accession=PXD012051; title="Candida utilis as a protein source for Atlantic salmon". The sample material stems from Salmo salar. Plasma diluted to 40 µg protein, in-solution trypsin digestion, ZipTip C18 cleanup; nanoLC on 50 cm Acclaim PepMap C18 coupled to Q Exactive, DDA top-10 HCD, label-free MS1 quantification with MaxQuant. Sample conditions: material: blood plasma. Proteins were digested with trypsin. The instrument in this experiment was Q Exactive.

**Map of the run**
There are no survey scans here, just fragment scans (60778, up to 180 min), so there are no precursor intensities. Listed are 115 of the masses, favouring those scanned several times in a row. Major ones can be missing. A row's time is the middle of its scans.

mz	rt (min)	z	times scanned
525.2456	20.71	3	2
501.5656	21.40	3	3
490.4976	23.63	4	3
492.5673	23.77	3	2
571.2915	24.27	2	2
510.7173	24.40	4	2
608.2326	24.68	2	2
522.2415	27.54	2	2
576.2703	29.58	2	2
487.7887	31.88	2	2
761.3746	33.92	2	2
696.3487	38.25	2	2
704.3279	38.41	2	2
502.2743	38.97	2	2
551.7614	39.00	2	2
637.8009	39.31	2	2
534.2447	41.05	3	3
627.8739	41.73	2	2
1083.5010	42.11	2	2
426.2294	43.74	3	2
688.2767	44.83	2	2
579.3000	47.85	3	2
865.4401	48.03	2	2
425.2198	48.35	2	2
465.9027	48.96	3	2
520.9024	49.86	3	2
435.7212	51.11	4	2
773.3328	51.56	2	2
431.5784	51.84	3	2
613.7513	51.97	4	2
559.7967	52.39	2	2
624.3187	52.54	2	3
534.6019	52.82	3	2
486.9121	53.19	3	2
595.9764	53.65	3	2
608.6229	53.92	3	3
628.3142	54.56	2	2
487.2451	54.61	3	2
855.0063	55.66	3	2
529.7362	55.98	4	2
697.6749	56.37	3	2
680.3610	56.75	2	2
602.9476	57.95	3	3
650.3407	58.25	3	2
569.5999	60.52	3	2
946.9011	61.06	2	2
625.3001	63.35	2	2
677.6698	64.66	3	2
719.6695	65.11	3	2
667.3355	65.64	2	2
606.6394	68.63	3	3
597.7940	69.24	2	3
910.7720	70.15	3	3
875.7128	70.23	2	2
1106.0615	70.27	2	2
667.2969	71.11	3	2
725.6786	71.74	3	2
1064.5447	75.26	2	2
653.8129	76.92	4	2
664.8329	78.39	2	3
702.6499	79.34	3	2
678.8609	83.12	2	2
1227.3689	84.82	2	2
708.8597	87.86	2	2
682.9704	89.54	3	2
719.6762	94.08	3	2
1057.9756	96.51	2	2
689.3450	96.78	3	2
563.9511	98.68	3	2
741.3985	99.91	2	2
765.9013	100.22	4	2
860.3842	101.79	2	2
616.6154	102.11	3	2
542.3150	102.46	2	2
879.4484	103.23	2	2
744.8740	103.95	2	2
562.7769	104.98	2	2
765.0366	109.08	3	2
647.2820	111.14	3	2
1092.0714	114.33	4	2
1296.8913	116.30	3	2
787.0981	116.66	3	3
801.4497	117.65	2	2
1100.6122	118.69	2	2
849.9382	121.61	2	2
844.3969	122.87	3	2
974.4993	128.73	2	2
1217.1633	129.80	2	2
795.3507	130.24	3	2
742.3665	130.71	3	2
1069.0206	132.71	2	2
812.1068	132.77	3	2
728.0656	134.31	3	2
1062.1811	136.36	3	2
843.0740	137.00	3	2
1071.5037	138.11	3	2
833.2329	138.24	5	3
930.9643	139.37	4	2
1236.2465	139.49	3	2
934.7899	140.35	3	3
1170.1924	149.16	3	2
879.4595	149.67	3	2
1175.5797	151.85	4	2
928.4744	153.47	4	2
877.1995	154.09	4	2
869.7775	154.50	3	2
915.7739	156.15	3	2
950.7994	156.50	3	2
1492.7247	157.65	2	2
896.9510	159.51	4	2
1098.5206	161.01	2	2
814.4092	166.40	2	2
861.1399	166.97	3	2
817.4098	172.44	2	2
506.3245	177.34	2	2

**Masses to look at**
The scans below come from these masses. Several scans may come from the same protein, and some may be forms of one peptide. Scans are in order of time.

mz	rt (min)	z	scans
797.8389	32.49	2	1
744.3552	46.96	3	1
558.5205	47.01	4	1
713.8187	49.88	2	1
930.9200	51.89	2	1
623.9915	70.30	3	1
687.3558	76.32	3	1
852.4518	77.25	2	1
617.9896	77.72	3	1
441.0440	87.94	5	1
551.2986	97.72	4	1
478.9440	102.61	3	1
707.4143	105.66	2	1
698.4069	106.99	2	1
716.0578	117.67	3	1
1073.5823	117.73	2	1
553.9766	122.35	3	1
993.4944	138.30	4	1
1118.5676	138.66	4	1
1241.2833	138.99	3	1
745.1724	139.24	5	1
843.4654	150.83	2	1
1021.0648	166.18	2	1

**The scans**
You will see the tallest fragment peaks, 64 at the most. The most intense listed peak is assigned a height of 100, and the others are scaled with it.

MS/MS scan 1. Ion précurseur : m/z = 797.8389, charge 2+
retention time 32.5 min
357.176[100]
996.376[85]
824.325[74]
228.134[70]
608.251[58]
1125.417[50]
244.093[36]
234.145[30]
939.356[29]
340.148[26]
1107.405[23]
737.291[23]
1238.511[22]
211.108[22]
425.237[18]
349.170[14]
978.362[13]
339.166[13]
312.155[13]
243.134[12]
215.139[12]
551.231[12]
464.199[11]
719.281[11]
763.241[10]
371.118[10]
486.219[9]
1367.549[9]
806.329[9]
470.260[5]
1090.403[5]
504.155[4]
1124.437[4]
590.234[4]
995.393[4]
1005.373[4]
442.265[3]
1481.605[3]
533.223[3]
Peak labels: 211.11 (b2-NH3); 215.14 (internal-EL-CO); 228.13 (b2); 234.15 (y2); 243.13 (internal-EL); 244.09 (internal-NE); 339.17 (b3-H2O); 340.15 (b3-NH3); 349.17 (y3); 357.18 (b3); 442.27 (a4); 464.20 (y4); 470.26 (b4); 486.22 (internal-NELE); 533.22 (y5-H2O); 551.23 (y5); 590.23 (y6-H2O); 608.25 (y6); 719.28 (y7-H2O); 737.29 (y7); 824.33 (y8); 939.36 (y9); 978.36 (y10-H2O); 996.38 (y10); 1107.41 (y11-H2O); 1125.42 (y11); 1238.51 (y12); 1367.55 (y13); 1481.61 (y14)
Call: INELEGN[Deamidated]SEGSDDSK 99%

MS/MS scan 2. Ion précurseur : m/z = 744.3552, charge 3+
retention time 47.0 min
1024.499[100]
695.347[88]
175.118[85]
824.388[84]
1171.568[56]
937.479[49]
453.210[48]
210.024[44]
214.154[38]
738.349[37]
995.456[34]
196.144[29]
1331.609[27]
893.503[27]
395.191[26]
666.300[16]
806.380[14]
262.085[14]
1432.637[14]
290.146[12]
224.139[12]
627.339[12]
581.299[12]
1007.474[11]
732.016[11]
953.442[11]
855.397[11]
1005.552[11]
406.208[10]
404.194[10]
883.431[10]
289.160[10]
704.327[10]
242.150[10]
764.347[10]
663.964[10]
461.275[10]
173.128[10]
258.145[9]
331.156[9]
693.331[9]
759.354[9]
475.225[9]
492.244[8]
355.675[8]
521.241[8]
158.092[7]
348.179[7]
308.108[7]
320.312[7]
Peak labels: 158.09 (y1-NH3); 175.12 (y1); 214.15 (a2); 224.14 (b2-H2O); 242.15 (b2); 258.15 (internal-KE); 262.09 (internal-TC[Carbamidomethyl]); 290.15 (y2); 308.11 (internal-C[Carbamidomethyl]F); 348.18 (y5^2); 355.68 (b6-H2O^2); 406.21 (internal-NKY); 453.21 (y3); 581.30 (y4); 663.96 (y16^3); 666.30 (y10^2); 695.35 (y5); 704.33 (b12^2); 738.35 (p-H2O^3); 806.38 (y6-H2O); 824.39 (y6); 883.43 (b8-NH3); 937.48 (y7); 995.46 (y16^2); 1007.47 (y8-NH3); 1024.50 (y8); 1171.57 (y9); 1331.61 (y10); 1432.64 (y11)
Call: QLKEN[Deamidated]NATC[Carbamidomethyl]FSLENKYDR 35% / QLKENN[Deamidated]ATC[Carbamidomethyl]FSLENKYDR 30% / QLKENNATC[Carbamidomethyl]FSLENKYDR as its M+1 isotope 25%
The extra dalton could be deamidation or an isotope peak.

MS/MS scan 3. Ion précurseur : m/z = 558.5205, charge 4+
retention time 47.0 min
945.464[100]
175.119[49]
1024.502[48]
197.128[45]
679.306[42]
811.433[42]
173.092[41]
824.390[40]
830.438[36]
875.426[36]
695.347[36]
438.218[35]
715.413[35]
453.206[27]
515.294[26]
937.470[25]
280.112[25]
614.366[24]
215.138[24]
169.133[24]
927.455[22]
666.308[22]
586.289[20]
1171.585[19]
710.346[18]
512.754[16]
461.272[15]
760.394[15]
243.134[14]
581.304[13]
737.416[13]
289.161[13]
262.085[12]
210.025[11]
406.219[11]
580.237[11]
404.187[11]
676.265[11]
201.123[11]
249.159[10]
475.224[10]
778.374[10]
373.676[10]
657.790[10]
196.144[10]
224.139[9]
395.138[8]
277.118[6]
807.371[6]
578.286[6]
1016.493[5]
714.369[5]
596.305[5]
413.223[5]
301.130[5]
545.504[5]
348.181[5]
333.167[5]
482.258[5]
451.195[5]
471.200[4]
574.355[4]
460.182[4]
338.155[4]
Peak labels: 175.12 (y1); 224.14 (b2-H2O); 348.18 (y5^2); 395.14 (internal-C[Carbamidomethyl]FS); 404.19 (y6-NH3^2); 453.21 (y3); 482.26 (b4-NH3); 512.75 (y8^2); 581.30 (y4); 586.29 (y9^2); 596.31 (b5-NH3); 657.79 (y10-NH3^2); 666.31 (y10^2); 695.35 (y5); 710.35 (b6-NH3); 807.37 (y6-NH3); 824.39 (y6); 937.47 (y7); 1024.50 (y8); 1171.59 (y9)
Call: QLKENNATC[Carbamidomethyl]FSLENKYDR as its M+1 isotope 98%

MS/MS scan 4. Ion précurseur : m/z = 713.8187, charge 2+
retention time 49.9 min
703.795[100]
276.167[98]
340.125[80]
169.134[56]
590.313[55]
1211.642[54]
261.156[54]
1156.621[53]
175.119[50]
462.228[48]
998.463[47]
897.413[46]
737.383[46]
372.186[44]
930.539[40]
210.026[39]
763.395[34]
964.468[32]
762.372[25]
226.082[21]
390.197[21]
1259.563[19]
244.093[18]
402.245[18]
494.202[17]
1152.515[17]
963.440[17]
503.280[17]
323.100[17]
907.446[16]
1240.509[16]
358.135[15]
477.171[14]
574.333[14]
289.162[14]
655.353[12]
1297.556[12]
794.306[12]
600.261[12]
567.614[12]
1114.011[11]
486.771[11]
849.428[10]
Peak labels: 226.08 (b2-H2O); 244.09 (b2); 261.16 (y2); 340.13 (b3-H2O); 358.14 (b3); 372.19 (y3-H2O); 390.20 (y3); 503.28 (y4); 590.31 (y5); 737.38 (y6); 897.41 (y7); 998.46 (y8)
Call: ENNATC[Carbamidomethyl]FSLENK 99%

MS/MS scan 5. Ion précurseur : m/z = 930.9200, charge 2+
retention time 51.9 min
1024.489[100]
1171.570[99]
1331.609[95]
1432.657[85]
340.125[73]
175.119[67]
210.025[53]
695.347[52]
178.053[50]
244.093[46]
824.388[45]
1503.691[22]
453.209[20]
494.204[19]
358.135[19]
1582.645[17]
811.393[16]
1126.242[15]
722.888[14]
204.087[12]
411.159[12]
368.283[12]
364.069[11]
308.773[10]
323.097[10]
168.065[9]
Compared with scan 4, the neutral mass is about 434.20 Da heavier. The peaks in common include that scan's b2 and b3. Shifted by that mass: that scan's y2 to 695.35 (y5 here), y3 to 824.39 (y6 here), y6 to 1171.57 (y9 here), y7 to 1331.61 (y10 here), y8 to 1432.66 (y11 here).
Peak labels: 175.12 (y1); 244.09 (b2); 340.13 (b3-H2O); 358.14 (b3); 411.16 (b4-H2O); 453.21 (y3); 695.35 (y5); 824.39 (y6); 1171.57 (y9); 1331.61 (y10); 1432.66 (y11); 1503.69 (y12)
Call: ENNATC[Carbamidomethyl]FSLENKYDR 90%

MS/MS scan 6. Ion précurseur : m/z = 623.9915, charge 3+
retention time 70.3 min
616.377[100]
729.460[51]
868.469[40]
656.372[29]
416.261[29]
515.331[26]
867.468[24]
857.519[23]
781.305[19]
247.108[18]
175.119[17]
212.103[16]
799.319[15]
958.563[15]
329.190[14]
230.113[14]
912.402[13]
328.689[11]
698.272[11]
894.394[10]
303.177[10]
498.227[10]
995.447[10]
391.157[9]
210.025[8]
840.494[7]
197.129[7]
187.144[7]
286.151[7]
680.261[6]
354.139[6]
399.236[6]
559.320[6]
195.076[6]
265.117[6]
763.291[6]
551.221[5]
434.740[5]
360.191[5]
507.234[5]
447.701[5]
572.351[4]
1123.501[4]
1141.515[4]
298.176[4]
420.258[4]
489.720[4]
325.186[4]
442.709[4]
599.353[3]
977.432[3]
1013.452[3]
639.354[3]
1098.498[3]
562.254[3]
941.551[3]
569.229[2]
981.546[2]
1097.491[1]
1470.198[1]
Peak labels: 175.12 (y1); 212.10 (internal-TQ-H2O); 230.11 (internal-TQ); 286.15 (y2-NH3); 303.18 (y2); 354.14 (b3); 391.16 (b7-H2O^2); 399.24 (y3-NH3); 416.26 (y3); 420.26 (y7-H2O^2); 447.70 (b8-H2O^2); 498.23 (b9-H2O^2); 507.23 (b9^2); 515.33 (y4); 551.22 (b5-H2O); 562.25 (b10-H2O^2); 569.23 (b5); 599.35 (y5-NH3); 616.38 (y5); 680.26 (b6-H2O); 698.27 (b6); 729.46 (y6); 781.31 (b7-H2O); 799.32 (b7); 840.49 (y7-NH3); 857.52 (y7); 894.39 (b8-H2O); 912.40 (b8); 958.56 (y8); 995.45 (b9-H2O); 1013.45 (b9); 1123.50 (b10-H2O); 1141.52 (b10)
Call: TN[Deamidated]HSQETLTQITVLQR 95%

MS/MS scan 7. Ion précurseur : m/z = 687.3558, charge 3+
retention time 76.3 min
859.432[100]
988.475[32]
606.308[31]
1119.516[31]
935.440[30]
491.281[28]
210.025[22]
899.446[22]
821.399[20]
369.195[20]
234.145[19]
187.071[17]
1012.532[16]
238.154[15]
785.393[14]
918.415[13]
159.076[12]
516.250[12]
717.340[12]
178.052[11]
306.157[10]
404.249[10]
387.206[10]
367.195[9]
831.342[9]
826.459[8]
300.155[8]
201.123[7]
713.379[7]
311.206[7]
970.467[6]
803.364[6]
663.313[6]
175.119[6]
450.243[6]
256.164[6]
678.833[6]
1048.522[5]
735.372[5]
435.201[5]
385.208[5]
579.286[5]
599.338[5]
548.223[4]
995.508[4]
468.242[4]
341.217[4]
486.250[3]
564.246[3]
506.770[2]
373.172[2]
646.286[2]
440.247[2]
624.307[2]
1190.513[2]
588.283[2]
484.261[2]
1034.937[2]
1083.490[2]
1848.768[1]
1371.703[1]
Peak labels: 159.08 (a2); 187.07 (b2); 201.12 (internal-IS); 234.15 (y2); 300.16 (b3); 341.22 (internal-INL); 373.17 (internal-EDK); 404.25 (y4); 491.28 (y5); 506.77 (b9^2); 516.25 (y10-NH3^2); 606.31 (y6); 717.34 (y7-NH3); 821.40 (y8); 899.45 (b8); 918.42 (y9-NH3); 935.44 (y9); 995.51 (b9-NH3); 1012.53 (b9); 1048.52 (y10); 1371.70 (y13-NH3)
Call: GELEDKINLLNSQN[Deamidated]SGISK 99%

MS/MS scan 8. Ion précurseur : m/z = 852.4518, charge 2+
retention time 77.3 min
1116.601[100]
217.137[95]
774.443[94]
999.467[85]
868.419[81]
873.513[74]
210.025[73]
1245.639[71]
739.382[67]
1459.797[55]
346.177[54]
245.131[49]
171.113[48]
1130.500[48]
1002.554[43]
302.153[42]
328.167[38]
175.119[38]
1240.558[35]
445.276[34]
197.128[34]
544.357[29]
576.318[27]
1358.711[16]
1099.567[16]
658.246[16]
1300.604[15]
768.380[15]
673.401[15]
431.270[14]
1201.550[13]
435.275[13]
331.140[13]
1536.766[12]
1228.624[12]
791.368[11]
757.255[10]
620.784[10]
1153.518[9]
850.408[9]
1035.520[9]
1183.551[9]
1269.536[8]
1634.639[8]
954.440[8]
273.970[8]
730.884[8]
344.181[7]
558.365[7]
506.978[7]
Peak labels: 175.12 (y1); 217.14 (a2); 245.13 (b2); 328.17 (b3-H2O); 344.18 (internal-TLE); 346.18 (b3); 431.27 (y3); 544.36 (y4); 673.40 (y5); 774.44 (y6); 873.51 (y7); 1002.55 (y8); 1099.57 (y9-NH3); 1116.60 (y9); 1228.62 (y10-NH3); 1245.64 (y10); 1358.71 (y11)
Call: MITLENEVTELQKR 99%

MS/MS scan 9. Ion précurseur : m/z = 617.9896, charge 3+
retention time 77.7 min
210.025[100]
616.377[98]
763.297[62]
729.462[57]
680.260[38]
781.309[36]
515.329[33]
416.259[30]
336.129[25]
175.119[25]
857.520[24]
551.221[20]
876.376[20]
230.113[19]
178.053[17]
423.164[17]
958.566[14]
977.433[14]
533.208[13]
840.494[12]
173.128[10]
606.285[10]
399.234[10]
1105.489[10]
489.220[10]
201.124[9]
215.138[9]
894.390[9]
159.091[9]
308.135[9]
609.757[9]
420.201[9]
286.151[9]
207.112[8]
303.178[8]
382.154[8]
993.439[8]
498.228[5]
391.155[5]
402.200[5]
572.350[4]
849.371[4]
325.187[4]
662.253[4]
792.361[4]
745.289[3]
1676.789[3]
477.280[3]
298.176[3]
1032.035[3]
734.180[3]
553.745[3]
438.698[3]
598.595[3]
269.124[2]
Relative to scan 6, this peptide measures about 18.01 Da lighter. Shared peaks include scan 6's y1, y2, y3, y4, y5, y6, y7 and y8. Shifted by that mass: scan 6's b3 to 336.13, b5 to 551.22, b6 to 680.26, b7 to 781.31, b8 to 894.39.
Peak labels: 173.13 (internal-TV-CO); 175.12 (y1); 201.12 (internal-TV); 215.14 (internal-TL); 230.11 (internal-TQ); 286.15 (y2-NH3); 303.18 (y2); 308.14 (a3); 336.13 (b3); 382.15 (b7-H2O^2); 391.16 (b7^2); 399.23 (y3-NH3); 416.26 (y3); 423.16 (b4); 438.70 (b8-H2O^2); 489.22 (b9-H2O^2); 498.23 (b9^2); 515.33 (y4); 533.21 (b5-H2O); 551.22 (b5); 553.75 (b10-NH3^2); 616.38 (y5); 662.25 (b6-H2O); 680.26 (b6); 729.46 (y6); 763.30 (b7-H2O); 781.31 (b7); 840.49 (y7-NH3); 857.52 (y7); 876.38 (b8-H2O); 894.39 (b8); 958.57 (y8); 977.43 (b9-H2O); 1105.49 (b10-H2O)
Call: TN[Ammonia-loss]HSQETLTQITVLQR 70%

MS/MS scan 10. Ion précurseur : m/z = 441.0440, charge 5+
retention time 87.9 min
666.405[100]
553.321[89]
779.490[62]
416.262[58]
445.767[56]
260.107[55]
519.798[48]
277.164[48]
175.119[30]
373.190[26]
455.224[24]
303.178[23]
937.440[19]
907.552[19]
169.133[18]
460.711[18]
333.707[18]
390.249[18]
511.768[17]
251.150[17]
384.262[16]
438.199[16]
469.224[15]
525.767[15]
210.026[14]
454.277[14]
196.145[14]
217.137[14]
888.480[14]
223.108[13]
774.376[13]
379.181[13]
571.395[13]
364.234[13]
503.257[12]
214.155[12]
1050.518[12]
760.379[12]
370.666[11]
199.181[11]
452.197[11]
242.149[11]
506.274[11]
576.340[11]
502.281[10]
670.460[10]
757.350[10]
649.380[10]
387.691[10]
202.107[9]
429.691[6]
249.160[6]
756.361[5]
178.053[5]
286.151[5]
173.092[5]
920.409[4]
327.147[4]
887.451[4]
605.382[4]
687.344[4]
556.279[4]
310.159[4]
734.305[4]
Peak labels: 175.12 (y1); 214.16 (internal-QI-CO); 242.15 (internal-QI); 251.15 (internal-LH); 260.11 (internal-MQ); 277.16 (y4^2); 286.15 (y2-NH3); 303.18 (y2); 333.71 (y5^2); 364.23 (internal-ILH); 373.19 (internal-IMQ); 379.18 (b7-NH3^2); 387.69 (b7^2); 390.25 (y6^2); 416.26 (y3); 445.77 (y7-NH3^2); 454.28 (y7^2); 460.71 (b8-NH3^2); 469.22 (b8^2); 519.80 (y8^2); 525.77 (b9^2); 553.32 (y4); 556.28 (b5-NH3); 576.34 (y9^2); 649.38 (y5-NH3); 666.41 (y5); 687.34 (b6); 756.36 (b7-H2O); 757.35 (b7-NH3); 774.38 (b7); 779.49 (y6); 907.55 (y7); 920.41 (b8-NH3); 937.44 (b8); 1050.52 (b9)
Call: KKDSNNSYLIMQILHLQR 99%

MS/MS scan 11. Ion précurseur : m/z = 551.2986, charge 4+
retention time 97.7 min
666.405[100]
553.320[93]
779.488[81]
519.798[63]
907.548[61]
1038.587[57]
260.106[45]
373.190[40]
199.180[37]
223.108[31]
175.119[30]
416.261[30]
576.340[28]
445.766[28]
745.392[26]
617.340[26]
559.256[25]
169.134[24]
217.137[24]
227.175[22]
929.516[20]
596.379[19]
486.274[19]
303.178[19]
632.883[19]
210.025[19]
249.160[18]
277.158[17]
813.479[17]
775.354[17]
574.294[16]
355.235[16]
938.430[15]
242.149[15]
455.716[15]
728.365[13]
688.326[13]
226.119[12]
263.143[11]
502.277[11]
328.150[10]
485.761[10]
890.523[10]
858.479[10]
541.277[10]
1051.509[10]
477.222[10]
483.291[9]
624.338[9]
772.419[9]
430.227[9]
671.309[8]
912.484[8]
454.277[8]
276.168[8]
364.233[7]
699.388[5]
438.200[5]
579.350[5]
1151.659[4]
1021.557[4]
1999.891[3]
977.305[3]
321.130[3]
Peak labels: 175.12 (y1); 199.18 (internal-LI-CO); 227.18 (internal-LI); 242.15 (internal-QI); 260.11 (internal-MQ); 303.18 (y2); 355.24 (internal-QIL); 364.23 (internal-ILH); 373.19 (internal-IMQ); 416.26 (y3); 445.77 (y7-NH3^2); 454.28 (y7^2); 486.27 (internal-LIMQ); 519.80 (y8^2); 553.32 (y4); 576.34 (y9^2); 632.88 (y10^2); 666.41 (y5); 688.33 (b6); 775.35 (b7); 779.49 (y6); 890.52 (y7-NH3); 907.55 (y7); 938.43 (b8); 1021.56 (y8-NH3); 1038.59 (y8); 1051.51 (b9)
Call: KKDSN[Deamidated]NSYLIMQILHLQR 40% / KKDSNN[Deamidated]SYLIMQILHLQR 35%
Positional isomers that this scan does not fully resolve.

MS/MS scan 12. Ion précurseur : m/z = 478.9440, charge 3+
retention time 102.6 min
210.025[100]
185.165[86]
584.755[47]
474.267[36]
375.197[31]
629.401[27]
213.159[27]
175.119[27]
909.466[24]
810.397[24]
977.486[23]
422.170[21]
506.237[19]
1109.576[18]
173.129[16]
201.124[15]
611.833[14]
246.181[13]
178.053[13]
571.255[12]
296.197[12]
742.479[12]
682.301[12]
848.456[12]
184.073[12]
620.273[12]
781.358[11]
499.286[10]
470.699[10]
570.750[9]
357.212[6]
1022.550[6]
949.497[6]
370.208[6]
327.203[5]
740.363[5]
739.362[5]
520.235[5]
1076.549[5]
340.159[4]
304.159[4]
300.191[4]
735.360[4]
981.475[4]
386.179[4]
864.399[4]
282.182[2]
Peak labels: 185.17 (a2); 213.16 (b2); 246.18 (y2); 282.18 (internal-VLS-H2O); 300.19 (internal-VLS); 357.21 (y3-H2O); 611.83 (y11^2); 739.36 (y6); 810.40 (y7); 909.47 (y8); 1022.55 (y9); 1109.58 (y10)
Call: LVLSIVALNDEVK and a sodium ion in place of a proton (+21.982 Da), position not fixed by the fragments 90%

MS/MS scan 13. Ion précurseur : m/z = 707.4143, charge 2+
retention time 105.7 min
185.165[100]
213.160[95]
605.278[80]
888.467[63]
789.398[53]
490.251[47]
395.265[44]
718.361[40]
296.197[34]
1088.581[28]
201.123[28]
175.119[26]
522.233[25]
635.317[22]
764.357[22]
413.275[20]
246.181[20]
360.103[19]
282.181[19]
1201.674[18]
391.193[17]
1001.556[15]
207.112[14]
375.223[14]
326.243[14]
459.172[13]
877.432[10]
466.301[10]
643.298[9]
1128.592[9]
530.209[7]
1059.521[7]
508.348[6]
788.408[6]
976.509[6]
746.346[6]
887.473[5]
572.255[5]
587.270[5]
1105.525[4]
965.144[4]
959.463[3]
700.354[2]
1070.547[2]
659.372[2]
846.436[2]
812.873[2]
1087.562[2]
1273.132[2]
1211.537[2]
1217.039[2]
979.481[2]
Relative to scan 12, this peptide measures about 21.00 Da lighter. Recurring here: scan 12's b2 and y2. Shifted by that mass: that scan's y6 to 718.36, y7 to 789.40, y8 to 888.47, y9 to 1001.56, y10 to 1088.58.
Peak labels: 185.17 (a2); 201.12 (internal-LS); 213.16 (b2); 246.18 (y2); 326.24 (b3); 360.10 (internal-N[Deamidated]DE); 375.22 (y3); 395.27 (b4-H2O); 413.28 (b4); 459.17 (internal-N[Deamidated]DEV); 490.25 (y4); 508.35 (b5-H2O); 587.27 (y5-H2O); 605.28 (y5); 700.35 (y6-H2O); 718.36 (y6); 789.40 (y7); 888.47 (y8); 1001.56 (y9); 1088.58 (y10); 1201.67 (y11)
Call: LVLSIVALN[Deamidated]DEVK 99%

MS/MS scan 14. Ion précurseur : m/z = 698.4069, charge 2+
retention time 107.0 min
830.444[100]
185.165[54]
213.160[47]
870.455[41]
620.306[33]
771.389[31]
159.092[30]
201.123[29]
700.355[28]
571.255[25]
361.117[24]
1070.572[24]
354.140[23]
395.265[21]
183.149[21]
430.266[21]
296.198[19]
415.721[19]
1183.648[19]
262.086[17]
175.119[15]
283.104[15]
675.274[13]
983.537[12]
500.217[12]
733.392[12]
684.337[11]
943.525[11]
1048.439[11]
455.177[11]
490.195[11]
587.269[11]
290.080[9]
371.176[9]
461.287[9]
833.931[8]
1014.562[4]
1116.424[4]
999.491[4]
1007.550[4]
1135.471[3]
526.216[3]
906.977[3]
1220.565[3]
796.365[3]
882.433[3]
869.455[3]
Relative to scan 13, the neutral mass is about 18.01 Da lighter. Shared peaks include scan 13's b2. Moved by the same mass: that scan's y5 to 587.27, y6 to 700.36, y7 to 771.39, y8 to 870.46, y9 to 983.54.
Peak labels: 185.17 (a2); 213.16 (b2); 395.27 (b4-H2O); 455.18 (internal-LN[Ammonia-loss]DE); 587.27 (y5); 700.36 (y6); 771.39 (y7); 870.46 (y8); 983.54 (y9); 1070.57 (y10); 1183.65 (y11)
Call: LVLSIVALN[Ammonia-loss]DEVK 70%

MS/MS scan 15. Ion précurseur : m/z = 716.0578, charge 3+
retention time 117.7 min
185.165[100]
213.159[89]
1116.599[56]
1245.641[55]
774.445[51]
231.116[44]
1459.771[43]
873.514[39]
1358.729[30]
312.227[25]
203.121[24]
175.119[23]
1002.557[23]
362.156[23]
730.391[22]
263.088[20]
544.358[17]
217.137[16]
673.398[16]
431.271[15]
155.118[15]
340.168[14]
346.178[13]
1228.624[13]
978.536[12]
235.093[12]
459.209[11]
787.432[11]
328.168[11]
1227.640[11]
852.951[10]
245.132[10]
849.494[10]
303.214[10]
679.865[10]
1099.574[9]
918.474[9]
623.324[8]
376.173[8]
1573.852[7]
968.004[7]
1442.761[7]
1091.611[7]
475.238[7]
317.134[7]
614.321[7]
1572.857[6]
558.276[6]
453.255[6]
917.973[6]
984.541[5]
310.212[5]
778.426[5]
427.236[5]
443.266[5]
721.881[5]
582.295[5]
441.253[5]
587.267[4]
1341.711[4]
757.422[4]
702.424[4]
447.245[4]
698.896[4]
Against scan 8, the neutral mass is about 442.26 Da heavier. The peaks in common include scan 8's y4, y5, y6, y7, y8, y9, y10 and y11.
Peak labels: 175.12 (y1); 185.17 (a2); 203.12 (internal-VM-CO); 213.16 (b2); 217.14 (internal-MI-CO); 231.12 (internal-VM); 235.09 (internal-MM-CO); 245.13 (internal-MI); 263.09 (internal-MM); 303.21 (y2); 312.23 (b3); 328.17 (internal-MIT-H2O); 346.18 (internal-MIT); 362.16 (internal-VMM); 376.17 (internal-MMI); 431.27 (y3); 443.27 (b4); 459.21 (internal-EVTE); 475.24 (internal-VMMI); 544.36 (y4); 614.32 (y10-H2O^2); 623.32 (y10^2); 673.40 (y5); 679.87 (y11^2); 721.88 (y12-NH3^2); 730.39 (y12^2); 757.42 (y6-NH3); 774.45 (y6); 778.43 (y13-NH3^2); 873.51 (y7); 917.97 (y15^2); 918.47 (y15^2 M+1); 984.54 (y8-H2O); 1002.56 (y8); 1099.57 (y9-NH3); 1116.60 (y9); 1227.64 (y10-H2O); 1228.62 (y10-NH3); 1245.64 (y10); 1358.73 (y11); 1459.77 (y12); 1572.86 (y13); 1573.85 (y13 M+1)
Call: IVVMMITLENEVTELQKR 99%

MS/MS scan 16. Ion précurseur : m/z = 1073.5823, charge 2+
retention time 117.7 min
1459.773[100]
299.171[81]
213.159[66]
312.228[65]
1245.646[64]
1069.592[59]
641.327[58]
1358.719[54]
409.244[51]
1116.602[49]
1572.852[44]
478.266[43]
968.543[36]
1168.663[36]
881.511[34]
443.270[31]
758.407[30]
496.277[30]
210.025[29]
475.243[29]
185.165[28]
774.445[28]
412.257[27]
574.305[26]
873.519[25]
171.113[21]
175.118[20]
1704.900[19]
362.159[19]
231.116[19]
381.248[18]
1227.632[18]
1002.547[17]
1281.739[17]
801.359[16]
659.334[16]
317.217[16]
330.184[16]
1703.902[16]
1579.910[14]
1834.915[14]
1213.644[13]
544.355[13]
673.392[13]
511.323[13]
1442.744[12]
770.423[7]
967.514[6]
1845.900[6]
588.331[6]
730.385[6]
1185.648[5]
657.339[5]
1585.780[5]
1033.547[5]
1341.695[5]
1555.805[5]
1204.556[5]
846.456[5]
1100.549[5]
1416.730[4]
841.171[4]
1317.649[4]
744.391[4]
The same neutral mass as scan 15, in a different charge state and at about the same time. Recurring here: scan 15's y7, y8, y9, y10, y11, y12, y12^2 and y13.
Peak labels: 175.12 (y1); 185.17 (a2); 213.16 (b2); 231.12 (internal-VM); 312.23 (b3); 330.18 (internal-VVM); 362.16 (internal-VMM); 443.27 (b4); 475.24 (internal-VMMI); 544.36 (y4); 574.31 (b5); 673.39 (y5); 730.39 (y12^2); 770.42 (b7-H2O); 774.45 (y6); 873.52 (y7); 967.51 (y16^2); 1002.55 (y8); 1116.60 (y9); 1227.63 (y10-H2O); 1245.65 (y10); 1341.70 (y11-NH3); 1358.72 (y11); 1442.74 (y12-NH3); 1459.77 (y12); 1555.81 (y13-NH3); 1572.85 (y13); 1585.78 (b14-NH3); 1703.90 (y14); 1704.90 (y14 M+1); 1834.92 (y15)
Call: IVVMMITLENEVTELQKR 99%

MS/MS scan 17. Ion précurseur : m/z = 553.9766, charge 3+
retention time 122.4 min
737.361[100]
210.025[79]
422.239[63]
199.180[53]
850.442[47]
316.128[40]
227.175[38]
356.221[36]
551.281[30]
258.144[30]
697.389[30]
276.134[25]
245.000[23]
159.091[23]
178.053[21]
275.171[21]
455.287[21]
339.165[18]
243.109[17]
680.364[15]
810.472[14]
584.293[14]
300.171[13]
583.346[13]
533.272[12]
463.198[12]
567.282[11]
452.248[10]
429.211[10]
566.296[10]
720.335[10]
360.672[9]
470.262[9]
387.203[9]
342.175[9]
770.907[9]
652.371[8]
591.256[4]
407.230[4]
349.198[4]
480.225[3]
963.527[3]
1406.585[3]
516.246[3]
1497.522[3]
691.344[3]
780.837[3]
Peak labels: 159.09 (imm W); 199.18 (a2); 227.18 (b2); 243.11 (internal-QN); 258.14 (y2-NH3); 275.17 (y2); 276.13 (internal-FQ); 300.17 (internal-IW); 316.13 (internal-WE); 342.18 (internal-VQN); 356.22 (b3); 360.67 (y5-NH3^2); 422.24 (y3); 429.21 (internal-IWE); 455.29 (b4); 463.20 (internal-WEF); 470.26 (internal-IEVQ); 533.27 (y4-H2O); 551.28 (y4); 583.35 (b5); 591.26 (internal-WEFQ); 680.36 (b6-NH3); 697.39 (b6); 720.34 (y5-NH3); 737.36 (y5); 810.47 (b7); 850.44 (y6); 963.53 (y7)
Call: IIEVQNLIWEFQK 99%

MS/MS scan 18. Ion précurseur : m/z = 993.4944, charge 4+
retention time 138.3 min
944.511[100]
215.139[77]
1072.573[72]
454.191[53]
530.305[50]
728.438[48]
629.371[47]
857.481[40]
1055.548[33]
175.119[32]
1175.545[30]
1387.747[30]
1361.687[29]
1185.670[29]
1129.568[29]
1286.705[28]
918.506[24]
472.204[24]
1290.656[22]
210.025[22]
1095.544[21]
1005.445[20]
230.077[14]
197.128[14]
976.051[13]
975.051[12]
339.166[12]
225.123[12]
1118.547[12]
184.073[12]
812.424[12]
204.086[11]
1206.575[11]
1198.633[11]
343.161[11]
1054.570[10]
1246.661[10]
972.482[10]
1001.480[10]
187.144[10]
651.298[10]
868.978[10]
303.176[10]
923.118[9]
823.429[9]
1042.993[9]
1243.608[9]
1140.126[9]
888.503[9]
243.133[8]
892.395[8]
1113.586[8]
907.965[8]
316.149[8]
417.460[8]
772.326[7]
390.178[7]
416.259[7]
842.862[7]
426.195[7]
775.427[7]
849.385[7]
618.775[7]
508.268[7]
Peak labels: 175.12 (y1); 215.14 (a2); 225.12 (b2-H2O); 230.08 (internal-ND); 243.13 (b2); 303.18 (y2); 316.15 (internal-SEV); 339.17 (b3-H2O); 343.16 (internal-LND); 416.26 (y3); 454.19 (b4-H2O); 472.20 (b4); 530.31 (y4); 629.37 (y5); 728.44 (y6); 857.48 (y7); 944.51 (y8); 1054.57 (y9-H2O); 1055.55 (y9-NH3); 1072.57 (y9); 1129.57 (y30^3); 1185.67 (y10); 1198.63 (y21^2); 1243.61 (y33^3); 1286.71 (y11); 1387.75 (y12)
Call: ELNDLTAEMEDKADDDSKLVLTITTLQSEVVNLQR, carrying an aluminium ion in place of three protons (+23.958 Da) at an undetermined site 40%

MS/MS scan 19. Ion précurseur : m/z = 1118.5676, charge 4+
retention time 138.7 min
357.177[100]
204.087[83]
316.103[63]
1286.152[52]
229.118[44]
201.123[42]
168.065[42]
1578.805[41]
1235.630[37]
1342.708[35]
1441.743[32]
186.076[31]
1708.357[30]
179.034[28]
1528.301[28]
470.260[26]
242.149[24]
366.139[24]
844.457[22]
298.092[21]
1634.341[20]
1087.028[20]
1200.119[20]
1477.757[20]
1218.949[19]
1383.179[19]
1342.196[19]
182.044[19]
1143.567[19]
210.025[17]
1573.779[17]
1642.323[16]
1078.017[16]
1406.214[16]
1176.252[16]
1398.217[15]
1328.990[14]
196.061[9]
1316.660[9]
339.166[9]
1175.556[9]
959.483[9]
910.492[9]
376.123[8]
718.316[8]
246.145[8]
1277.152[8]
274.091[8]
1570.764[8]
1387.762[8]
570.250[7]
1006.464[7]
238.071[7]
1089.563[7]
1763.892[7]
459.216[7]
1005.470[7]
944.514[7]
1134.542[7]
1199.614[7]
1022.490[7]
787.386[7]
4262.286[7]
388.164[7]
Peak labels: 201.12 (a2); 229.12 (b2); 242.15 (internal-LQ); 339.17 (b3-H2O); 357.18 (b3); 388.16 (internal-QQM); 470.26 (b4); 787.39 (y13^2); 844.46 (y7); 959.48 (y8); 1022.49 (y17^2); 1078.02 (y18-H2O^2); 1087.03 (y18^2); 1134.54 (y19-H2O^2); 1143.57 (y19^2); 1200.12 (y20^2); 1235.63 (y21^2); 1277.15 (y22-H2O^2); 1286.15 (y22^2); 1316.66 (y11); 1342.71 (y23^2); 1398.22 (y24-NH3^2); 1477.76 (y26^2); 1528.30 (y27^2); 1570.76 (b14-H2O); 1573.78 (y13); 1578.81 (y28^2); 1634.34 (y29-NH3^2); 1708.36 (y30^2); 1763.89 (y31-NH3^2)
Call: DLQIQTTQQMQTTAAQITALLQ[Deamidated]QVQDKEDEIDRVQAENK 65% / DLQIQTTQQMQTTAAQITALLQQ[Deamidated]VQDKEDEIDRVQAENK 15% / DLQIQTTQQMQTTAAQITALLQQVQ[Deamidated]DKEDEIDRVQAENK 10%
Positional isomers that this scan does not fully resolve.

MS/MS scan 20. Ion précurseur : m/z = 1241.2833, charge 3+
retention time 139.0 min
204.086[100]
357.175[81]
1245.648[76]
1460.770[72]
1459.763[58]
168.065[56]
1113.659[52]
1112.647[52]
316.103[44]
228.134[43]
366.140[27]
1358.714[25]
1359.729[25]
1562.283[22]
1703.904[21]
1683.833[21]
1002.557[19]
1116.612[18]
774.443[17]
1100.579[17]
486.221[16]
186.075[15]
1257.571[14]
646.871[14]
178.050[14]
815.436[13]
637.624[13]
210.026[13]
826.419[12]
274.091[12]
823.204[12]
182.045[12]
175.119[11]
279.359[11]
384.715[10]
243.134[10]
Peak labels: 175.12 (y1); 228.13 (b2); 357.18 (b3); 486.22 (internal-NELE); 774.44 (y6); 1002.56 (y8); 1116.61 (y9); 1245.65 (y10); 1358.71 (y11); 1459.76 (y12); 1460.77 (y12 M+1); 1703.90 (y14)
Call: INELEGNSEGSDDSKIVVMMITLENEVTELQKR as its M+1 isotope 80% / INELEGN[Deamidated]SEGSDDSKIVVMMITLENEVTELQKR 10%
The extra dalton could be deamidation or an isotope peak.

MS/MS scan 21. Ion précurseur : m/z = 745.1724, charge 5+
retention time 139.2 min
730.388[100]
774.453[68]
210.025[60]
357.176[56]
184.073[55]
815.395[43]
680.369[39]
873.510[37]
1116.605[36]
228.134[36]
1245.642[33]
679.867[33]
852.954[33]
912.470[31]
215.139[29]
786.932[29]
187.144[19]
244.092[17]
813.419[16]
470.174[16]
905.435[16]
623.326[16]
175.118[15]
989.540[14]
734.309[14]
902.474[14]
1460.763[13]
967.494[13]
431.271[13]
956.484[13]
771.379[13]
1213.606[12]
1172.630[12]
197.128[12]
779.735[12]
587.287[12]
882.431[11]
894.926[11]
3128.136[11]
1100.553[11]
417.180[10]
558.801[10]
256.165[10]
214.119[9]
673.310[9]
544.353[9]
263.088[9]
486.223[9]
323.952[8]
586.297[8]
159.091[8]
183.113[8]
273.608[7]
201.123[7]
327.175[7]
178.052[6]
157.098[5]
Peak labels: 175.12 (y1); 183.11 (internal-VT-H2O); 187.14 (internal-IT-CO); 197.13 (internal-IT-H2O); 201.12 (internal-VT); 215.14 (internal-IT); 228.13 (b2); 244.09 (internal-NE); 263.09 (internal-MM); 357.18 (b3); 431.27 (y3); 544.35 (y4); 558.80 (y9^2); 623.33 (y10^2); 679.87 (y11^2); 680.37 (y11^2 M+1); 730.39 (y12^2); 774.45 (y6); 786.93 (y13^2); 873.51 (y7); 912.47 (y24^3); 1116.61 (y9); 1172.63 (y20-NH3^2); 1245.64 (y10)
Call: INELEGNSEGSDDSKIVVMMITLENEVTELQKR as its M+1 isotope 85%

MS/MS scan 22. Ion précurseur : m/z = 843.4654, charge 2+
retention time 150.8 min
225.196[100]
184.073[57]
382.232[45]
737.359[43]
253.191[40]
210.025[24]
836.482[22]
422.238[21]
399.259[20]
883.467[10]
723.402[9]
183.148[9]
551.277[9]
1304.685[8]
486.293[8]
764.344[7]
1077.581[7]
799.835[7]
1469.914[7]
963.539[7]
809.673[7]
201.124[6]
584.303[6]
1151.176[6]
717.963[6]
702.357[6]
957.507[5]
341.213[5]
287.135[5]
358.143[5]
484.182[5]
Relative to scan 17, the neutral mass is about 26.01 Da heavier. Shared peaks include scan 17's y3, y4, y5 and y7. Shifted by that mass: that scan's b2 to 253.19, b3 to 382.23, b6 to 723.40, b7 to 836.48.
Peak labels: 225.20 (a2); 253.19 (b2); 382.23 (b3); 422.24 (y3); 551.28 (y4); 723.40 (b6); 737.36 (y5); 836.48 (b7); 963.54 (y7); 1077.58 (y8); 1304.69 (y10)
Call: [Delta:H(2)C(2)]-IIEVQNLIWEFQK 85%

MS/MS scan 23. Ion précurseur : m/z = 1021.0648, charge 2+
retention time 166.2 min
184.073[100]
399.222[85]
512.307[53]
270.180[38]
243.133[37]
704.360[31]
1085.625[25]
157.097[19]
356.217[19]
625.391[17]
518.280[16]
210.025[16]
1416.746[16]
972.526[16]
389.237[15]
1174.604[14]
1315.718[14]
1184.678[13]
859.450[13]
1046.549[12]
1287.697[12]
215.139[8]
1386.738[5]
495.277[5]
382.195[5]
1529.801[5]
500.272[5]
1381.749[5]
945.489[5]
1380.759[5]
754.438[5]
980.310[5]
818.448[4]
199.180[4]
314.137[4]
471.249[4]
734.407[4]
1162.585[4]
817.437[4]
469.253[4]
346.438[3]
Peak labels: 157.10 (b1); 215.14 (internal-LE-CO); 243.13 (internal-LE); 270.18 (b2); 356.22 (internal-LEI); 389.24 (y3); 399.22 (b3); 500.27 (y4-H2O); 512.31 (b4); 518.28 (y4); 625.39 (b5); 704.36 (y5); 754.44 (b6); 817.44 (y6); 945.49 (y7); 1046.55 (y8); 1174.60 (y9); 1287.70 (y10); 1416.75 (y11); 1529.80 (y12)
Call: [Carbamyl]-ILEIIELQTQIWELEK 90%

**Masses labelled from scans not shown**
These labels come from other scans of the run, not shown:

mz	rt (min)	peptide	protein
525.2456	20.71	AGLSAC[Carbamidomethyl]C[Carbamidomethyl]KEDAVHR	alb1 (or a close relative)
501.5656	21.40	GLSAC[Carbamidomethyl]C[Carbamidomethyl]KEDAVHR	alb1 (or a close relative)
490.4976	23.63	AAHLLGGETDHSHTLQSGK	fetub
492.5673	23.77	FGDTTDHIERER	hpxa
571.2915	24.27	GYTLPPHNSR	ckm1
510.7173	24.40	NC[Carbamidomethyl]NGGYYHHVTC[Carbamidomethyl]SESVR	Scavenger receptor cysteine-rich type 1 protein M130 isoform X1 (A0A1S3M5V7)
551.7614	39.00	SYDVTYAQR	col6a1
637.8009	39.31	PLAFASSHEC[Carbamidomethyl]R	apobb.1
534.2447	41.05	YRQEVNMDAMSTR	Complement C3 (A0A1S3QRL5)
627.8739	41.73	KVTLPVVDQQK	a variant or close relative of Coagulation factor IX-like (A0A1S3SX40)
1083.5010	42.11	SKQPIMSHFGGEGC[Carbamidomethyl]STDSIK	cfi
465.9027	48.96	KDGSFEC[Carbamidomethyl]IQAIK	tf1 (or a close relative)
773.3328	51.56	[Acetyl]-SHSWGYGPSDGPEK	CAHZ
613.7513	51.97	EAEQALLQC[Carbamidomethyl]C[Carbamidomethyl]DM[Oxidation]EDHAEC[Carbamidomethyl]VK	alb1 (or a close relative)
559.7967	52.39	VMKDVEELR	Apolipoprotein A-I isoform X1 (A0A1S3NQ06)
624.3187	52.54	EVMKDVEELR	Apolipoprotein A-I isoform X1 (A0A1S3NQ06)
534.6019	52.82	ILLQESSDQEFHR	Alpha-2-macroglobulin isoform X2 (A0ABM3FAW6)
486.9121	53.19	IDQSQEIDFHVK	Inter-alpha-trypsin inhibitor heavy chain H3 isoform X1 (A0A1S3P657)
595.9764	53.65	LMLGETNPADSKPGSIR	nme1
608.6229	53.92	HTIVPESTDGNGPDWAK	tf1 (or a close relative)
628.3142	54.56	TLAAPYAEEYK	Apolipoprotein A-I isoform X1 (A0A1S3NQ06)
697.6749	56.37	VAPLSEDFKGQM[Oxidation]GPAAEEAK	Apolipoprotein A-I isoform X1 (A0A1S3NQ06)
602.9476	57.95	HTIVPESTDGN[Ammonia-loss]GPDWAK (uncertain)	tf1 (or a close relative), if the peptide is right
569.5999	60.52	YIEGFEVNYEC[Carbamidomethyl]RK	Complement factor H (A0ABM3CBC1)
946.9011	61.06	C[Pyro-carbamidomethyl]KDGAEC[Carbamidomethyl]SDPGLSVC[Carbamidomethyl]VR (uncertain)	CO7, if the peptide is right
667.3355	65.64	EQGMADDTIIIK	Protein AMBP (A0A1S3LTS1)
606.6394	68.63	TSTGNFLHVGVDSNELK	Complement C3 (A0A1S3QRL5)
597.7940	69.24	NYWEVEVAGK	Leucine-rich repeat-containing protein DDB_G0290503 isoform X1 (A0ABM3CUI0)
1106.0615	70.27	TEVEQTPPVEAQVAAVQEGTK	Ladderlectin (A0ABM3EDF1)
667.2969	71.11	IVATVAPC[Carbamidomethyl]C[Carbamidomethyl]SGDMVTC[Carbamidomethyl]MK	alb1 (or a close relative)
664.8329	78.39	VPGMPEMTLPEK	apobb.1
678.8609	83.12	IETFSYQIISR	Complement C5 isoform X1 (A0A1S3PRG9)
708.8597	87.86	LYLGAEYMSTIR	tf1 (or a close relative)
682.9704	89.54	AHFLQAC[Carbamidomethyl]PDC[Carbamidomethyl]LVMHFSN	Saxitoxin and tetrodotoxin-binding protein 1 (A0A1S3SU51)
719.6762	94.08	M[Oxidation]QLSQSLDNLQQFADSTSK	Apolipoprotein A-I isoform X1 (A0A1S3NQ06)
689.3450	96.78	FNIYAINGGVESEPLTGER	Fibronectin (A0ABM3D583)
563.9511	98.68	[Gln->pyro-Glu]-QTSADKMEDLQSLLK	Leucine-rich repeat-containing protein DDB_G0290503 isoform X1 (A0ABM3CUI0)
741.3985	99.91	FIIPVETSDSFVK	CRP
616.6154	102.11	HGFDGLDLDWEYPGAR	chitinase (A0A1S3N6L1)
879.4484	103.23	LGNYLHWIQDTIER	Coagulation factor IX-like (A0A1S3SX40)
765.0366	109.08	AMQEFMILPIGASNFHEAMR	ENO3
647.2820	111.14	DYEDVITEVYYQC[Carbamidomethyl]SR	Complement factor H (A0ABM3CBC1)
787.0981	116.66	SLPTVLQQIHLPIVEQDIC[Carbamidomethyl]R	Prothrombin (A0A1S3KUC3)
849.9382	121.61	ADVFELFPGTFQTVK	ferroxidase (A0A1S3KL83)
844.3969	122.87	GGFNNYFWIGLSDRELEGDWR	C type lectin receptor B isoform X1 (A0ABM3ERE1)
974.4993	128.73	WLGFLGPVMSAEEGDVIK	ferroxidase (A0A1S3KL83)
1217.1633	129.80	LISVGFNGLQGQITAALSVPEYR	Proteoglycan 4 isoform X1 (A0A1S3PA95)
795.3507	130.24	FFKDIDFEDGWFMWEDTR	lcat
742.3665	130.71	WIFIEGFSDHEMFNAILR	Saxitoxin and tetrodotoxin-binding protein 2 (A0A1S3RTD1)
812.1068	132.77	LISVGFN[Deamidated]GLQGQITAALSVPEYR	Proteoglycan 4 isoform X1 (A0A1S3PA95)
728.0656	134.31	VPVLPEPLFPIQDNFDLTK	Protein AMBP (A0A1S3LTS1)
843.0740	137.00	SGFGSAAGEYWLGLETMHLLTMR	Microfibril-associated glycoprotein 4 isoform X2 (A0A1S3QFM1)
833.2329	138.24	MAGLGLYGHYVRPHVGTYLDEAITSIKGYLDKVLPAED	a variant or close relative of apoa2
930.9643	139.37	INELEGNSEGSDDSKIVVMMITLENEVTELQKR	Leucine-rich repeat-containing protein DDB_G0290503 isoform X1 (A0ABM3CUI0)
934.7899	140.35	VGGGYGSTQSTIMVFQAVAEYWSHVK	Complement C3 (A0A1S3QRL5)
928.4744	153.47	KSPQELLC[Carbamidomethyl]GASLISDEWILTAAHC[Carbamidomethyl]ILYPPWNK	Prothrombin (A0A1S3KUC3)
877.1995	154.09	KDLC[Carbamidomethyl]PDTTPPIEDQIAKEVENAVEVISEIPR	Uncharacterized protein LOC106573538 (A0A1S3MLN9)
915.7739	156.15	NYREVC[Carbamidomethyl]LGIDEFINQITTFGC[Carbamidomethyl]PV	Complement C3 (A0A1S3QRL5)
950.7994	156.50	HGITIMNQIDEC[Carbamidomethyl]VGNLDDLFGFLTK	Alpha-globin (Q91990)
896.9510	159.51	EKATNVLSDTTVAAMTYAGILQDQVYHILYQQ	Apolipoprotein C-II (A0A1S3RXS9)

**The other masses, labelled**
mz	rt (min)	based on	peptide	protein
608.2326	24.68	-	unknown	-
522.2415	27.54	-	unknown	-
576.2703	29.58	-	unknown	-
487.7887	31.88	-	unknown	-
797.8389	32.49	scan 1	INELEGN[Deamidated]SEGSDDSK	Leucine-rich repeat-containing protein DDB_G0290503 isoform X1 (A0ABM3CUI0)
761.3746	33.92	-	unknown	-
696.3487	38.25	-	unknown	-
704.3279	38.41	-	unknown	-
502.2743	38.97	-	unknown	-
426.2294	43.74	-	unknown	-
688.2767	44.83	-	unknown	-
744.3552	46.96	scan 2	QLKEN[Deamidated]NATC[Carbamidomethyl]FSLENKYDR (uncertain)	Leucine-rich repeat-containing protein DDB_G0290503 isoform X1 (A0ABM3CUI0)
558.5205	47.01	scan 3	QLKENNATC[Carbamidomethyl]FSLENKYDR as its M+1 isotope	Leucine-rich repeat-containing protein DDB_G0290503 isoform X1 (A0ABM3CUI0)
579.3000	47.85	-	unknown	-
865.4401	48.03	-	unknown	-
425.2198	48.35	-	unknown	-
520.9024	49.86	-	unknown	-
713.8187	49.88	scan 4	ENNATC[Carbamidomethyl]FSLENK	Leucine-rich repeat-containing protein DDB_G0290503 isoform X1 (A0ABM3CUI0)
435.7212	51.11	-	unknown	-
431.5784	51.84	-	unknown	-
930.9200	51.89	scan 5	ENNATC[Carbamidomethyl]FSLENKYDR	Leucine-rich repeat-containing protein DDB_G0290503 isoform X1 (A0ABM3CUI0)
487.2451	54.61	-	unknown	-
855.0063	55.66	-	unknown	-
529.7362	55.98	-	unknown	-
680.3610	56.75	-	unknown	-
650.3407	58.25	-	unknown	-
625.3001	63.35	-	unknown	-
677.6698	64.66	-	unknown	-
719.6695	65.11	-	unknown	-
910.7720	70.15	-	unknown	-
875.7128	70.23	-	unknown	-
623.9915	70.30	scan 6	TN[Deamidated]HSQETLTQITVLQR	Leucine-rich repeat-containing protein DDB_G0290503 isoform X1 (A0ABM3CUI0)
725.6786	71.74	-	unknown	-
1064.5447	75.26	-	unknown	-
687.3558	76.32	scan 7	GELEDKINLLNSQN[Deamidated]SGISK	Leucine-rich repeat-containing protein DDB_G0290503 isoform X1 (A0ABM3CUI0)
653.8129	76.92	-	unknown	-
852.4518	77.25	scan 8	MITLENEVTELQKR	Leucine-rich repeat-containing protein DDB_G0290503 isoform X1 (A0ABM3CUI0)
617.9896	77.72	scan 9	TN[Ammonia-loss]HSQETLTQITVLQR (uncertain)	Leucine-rich repeat-containing protein DDB_G0290503 isoform X1 (A0ABM3CUI0), if the peptide is right
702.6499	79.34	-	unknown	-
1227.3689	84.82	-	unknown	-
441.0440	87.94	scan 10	KKDSNNSYLIMQILHLQR	Leucine-rich repeat-containing protein DDB_G0290503 isoform X1 (A0ABM3CUI0)
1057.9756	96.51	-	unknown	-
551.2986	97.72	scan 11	KKDSN[Deamidated]NSYLIMQILHLQR (only a guess)	Leucine-rich repeat-containing protein DDB_G0290503 isoform X1 (A0ABM3CUI0), if the peptide is right
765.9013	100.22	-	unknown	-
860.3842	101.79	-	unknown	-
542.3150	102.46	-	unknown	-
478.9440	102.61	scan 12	LVLSIVALNDEVK and a sodium ion in place of a proton (+21.982 Da), position not fixed by the fragments	Leucine-rich repeat-containing protein DDB_G0290503 isoform X1 (A0ABM3CUI0)
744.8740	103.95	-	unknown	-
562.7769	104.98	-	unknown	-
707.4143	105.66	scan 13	LVLSIVALN[Deamidated]DEVK	Leucine-rich repeat-containing protein DDB_G0290503 isoform X1 (A0ABM3CUI0)
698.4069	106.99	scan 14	LVLSIVALN[Ammonia-loss]DEVK (uncertain)	Leucine-rich repeat-containing protein DDB_G0290503 isoform X1 (A0ABM3CUI0), if the peptide is right
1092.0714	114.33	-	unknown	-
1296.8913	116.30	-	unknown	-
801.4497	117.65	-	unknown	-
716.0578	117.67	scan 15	IVVMMITLENEVTELQKR	Leucine-rich repeat-containing protein DDB_G0290503 isoform X1 (A0ABM3CUI0)
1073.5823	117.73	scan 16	IVVMMITLENEVTELQKR	Leucine-rich repeat-containing protein DDB_G0290503 isoform X1 (A0ABM3CUI0)
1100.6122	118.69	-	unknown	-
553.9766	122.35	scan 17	IIEVQNLIWEFQK	Leucine-rich repeat-containing protein DDB_G0290503 isoform X1 (A0ABM3CUI0)
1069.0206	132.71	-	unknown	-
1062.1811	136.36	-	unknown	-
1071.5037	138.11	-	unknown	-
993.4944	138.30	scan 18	ELNDLTAEMEDKADDDSKLVLTITTLQSEVVNLQR, carrying an aluminium ion in place of three protons (+23.958 Da) at an undetermined site (only a guess)	Leucine-rich repeat-containing protein DDB_G0290503 isoform X1 (A0ABM3CUI0), if the peptide is right
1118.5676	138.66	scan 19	DLQIQTTQQMQTTAAQITALLQ[Deamidated]QVQDKEDEIDRVQAENK (site uncertain)	Leucine-rich repeat-containing protein DDB_G0290503 isoform X1 (A0ABM3CUI0)
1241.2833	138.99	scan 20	INELEGNSEGSDDSKIVVMMITLENEVTELQKR as its M+1 isotope (uncertain)	Leucine-rich repeat-containing protein DDB_G0290503 isoform X1 (A0ABM3CUI0)
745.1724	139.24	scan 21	INELEGNSEGSDDSKIVVMMITLENEVTELQKR as its M+1 isotope	Leucine-rich repeat-containing protein DDB_G0290503 isoform X1 (A0ABM3CUI0)
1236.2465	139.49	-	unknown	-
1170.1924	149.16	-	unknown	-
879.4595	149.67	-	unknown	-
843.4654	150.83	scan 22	[Delta:H(2)C(2)]-IIEVQNLIWEFQK	Leucine-rich repeat-containing protein DDB_G0290503 isoform X1 (A0ABM3CUI0)
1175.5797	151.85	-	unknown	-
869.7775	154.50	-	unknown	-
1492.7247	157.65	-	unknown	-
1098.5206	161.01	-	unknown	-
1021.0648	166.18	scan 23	[Carbamyl]-ILEIIELQTQIWELEK	Leucine-rich repeat-containing protein DDB_G0290503 isoform X1 (A0ABM3CUI0)
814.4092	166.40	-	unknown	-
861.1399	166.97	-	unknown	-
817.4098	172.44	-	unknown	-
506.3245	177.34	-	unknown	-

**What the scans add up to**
- Scans 1, 2, 3, 4, 5, 6, 7, 8, 10, 12, 13, 15, 16, 17, 19, 20, 21, 22 and 23: 14 peptides of Leucine-rich repeat-containing protein DDB_G0290503 isoform X1 (LOC106569441, A0ABM3CUI0). These scans cover residues 220-251, 257-289, 404-442, 447-464, 467-498, 547-559 and 699-716 of its 2322 residues. Scans 9, 11, 14 and 18 may belong here too.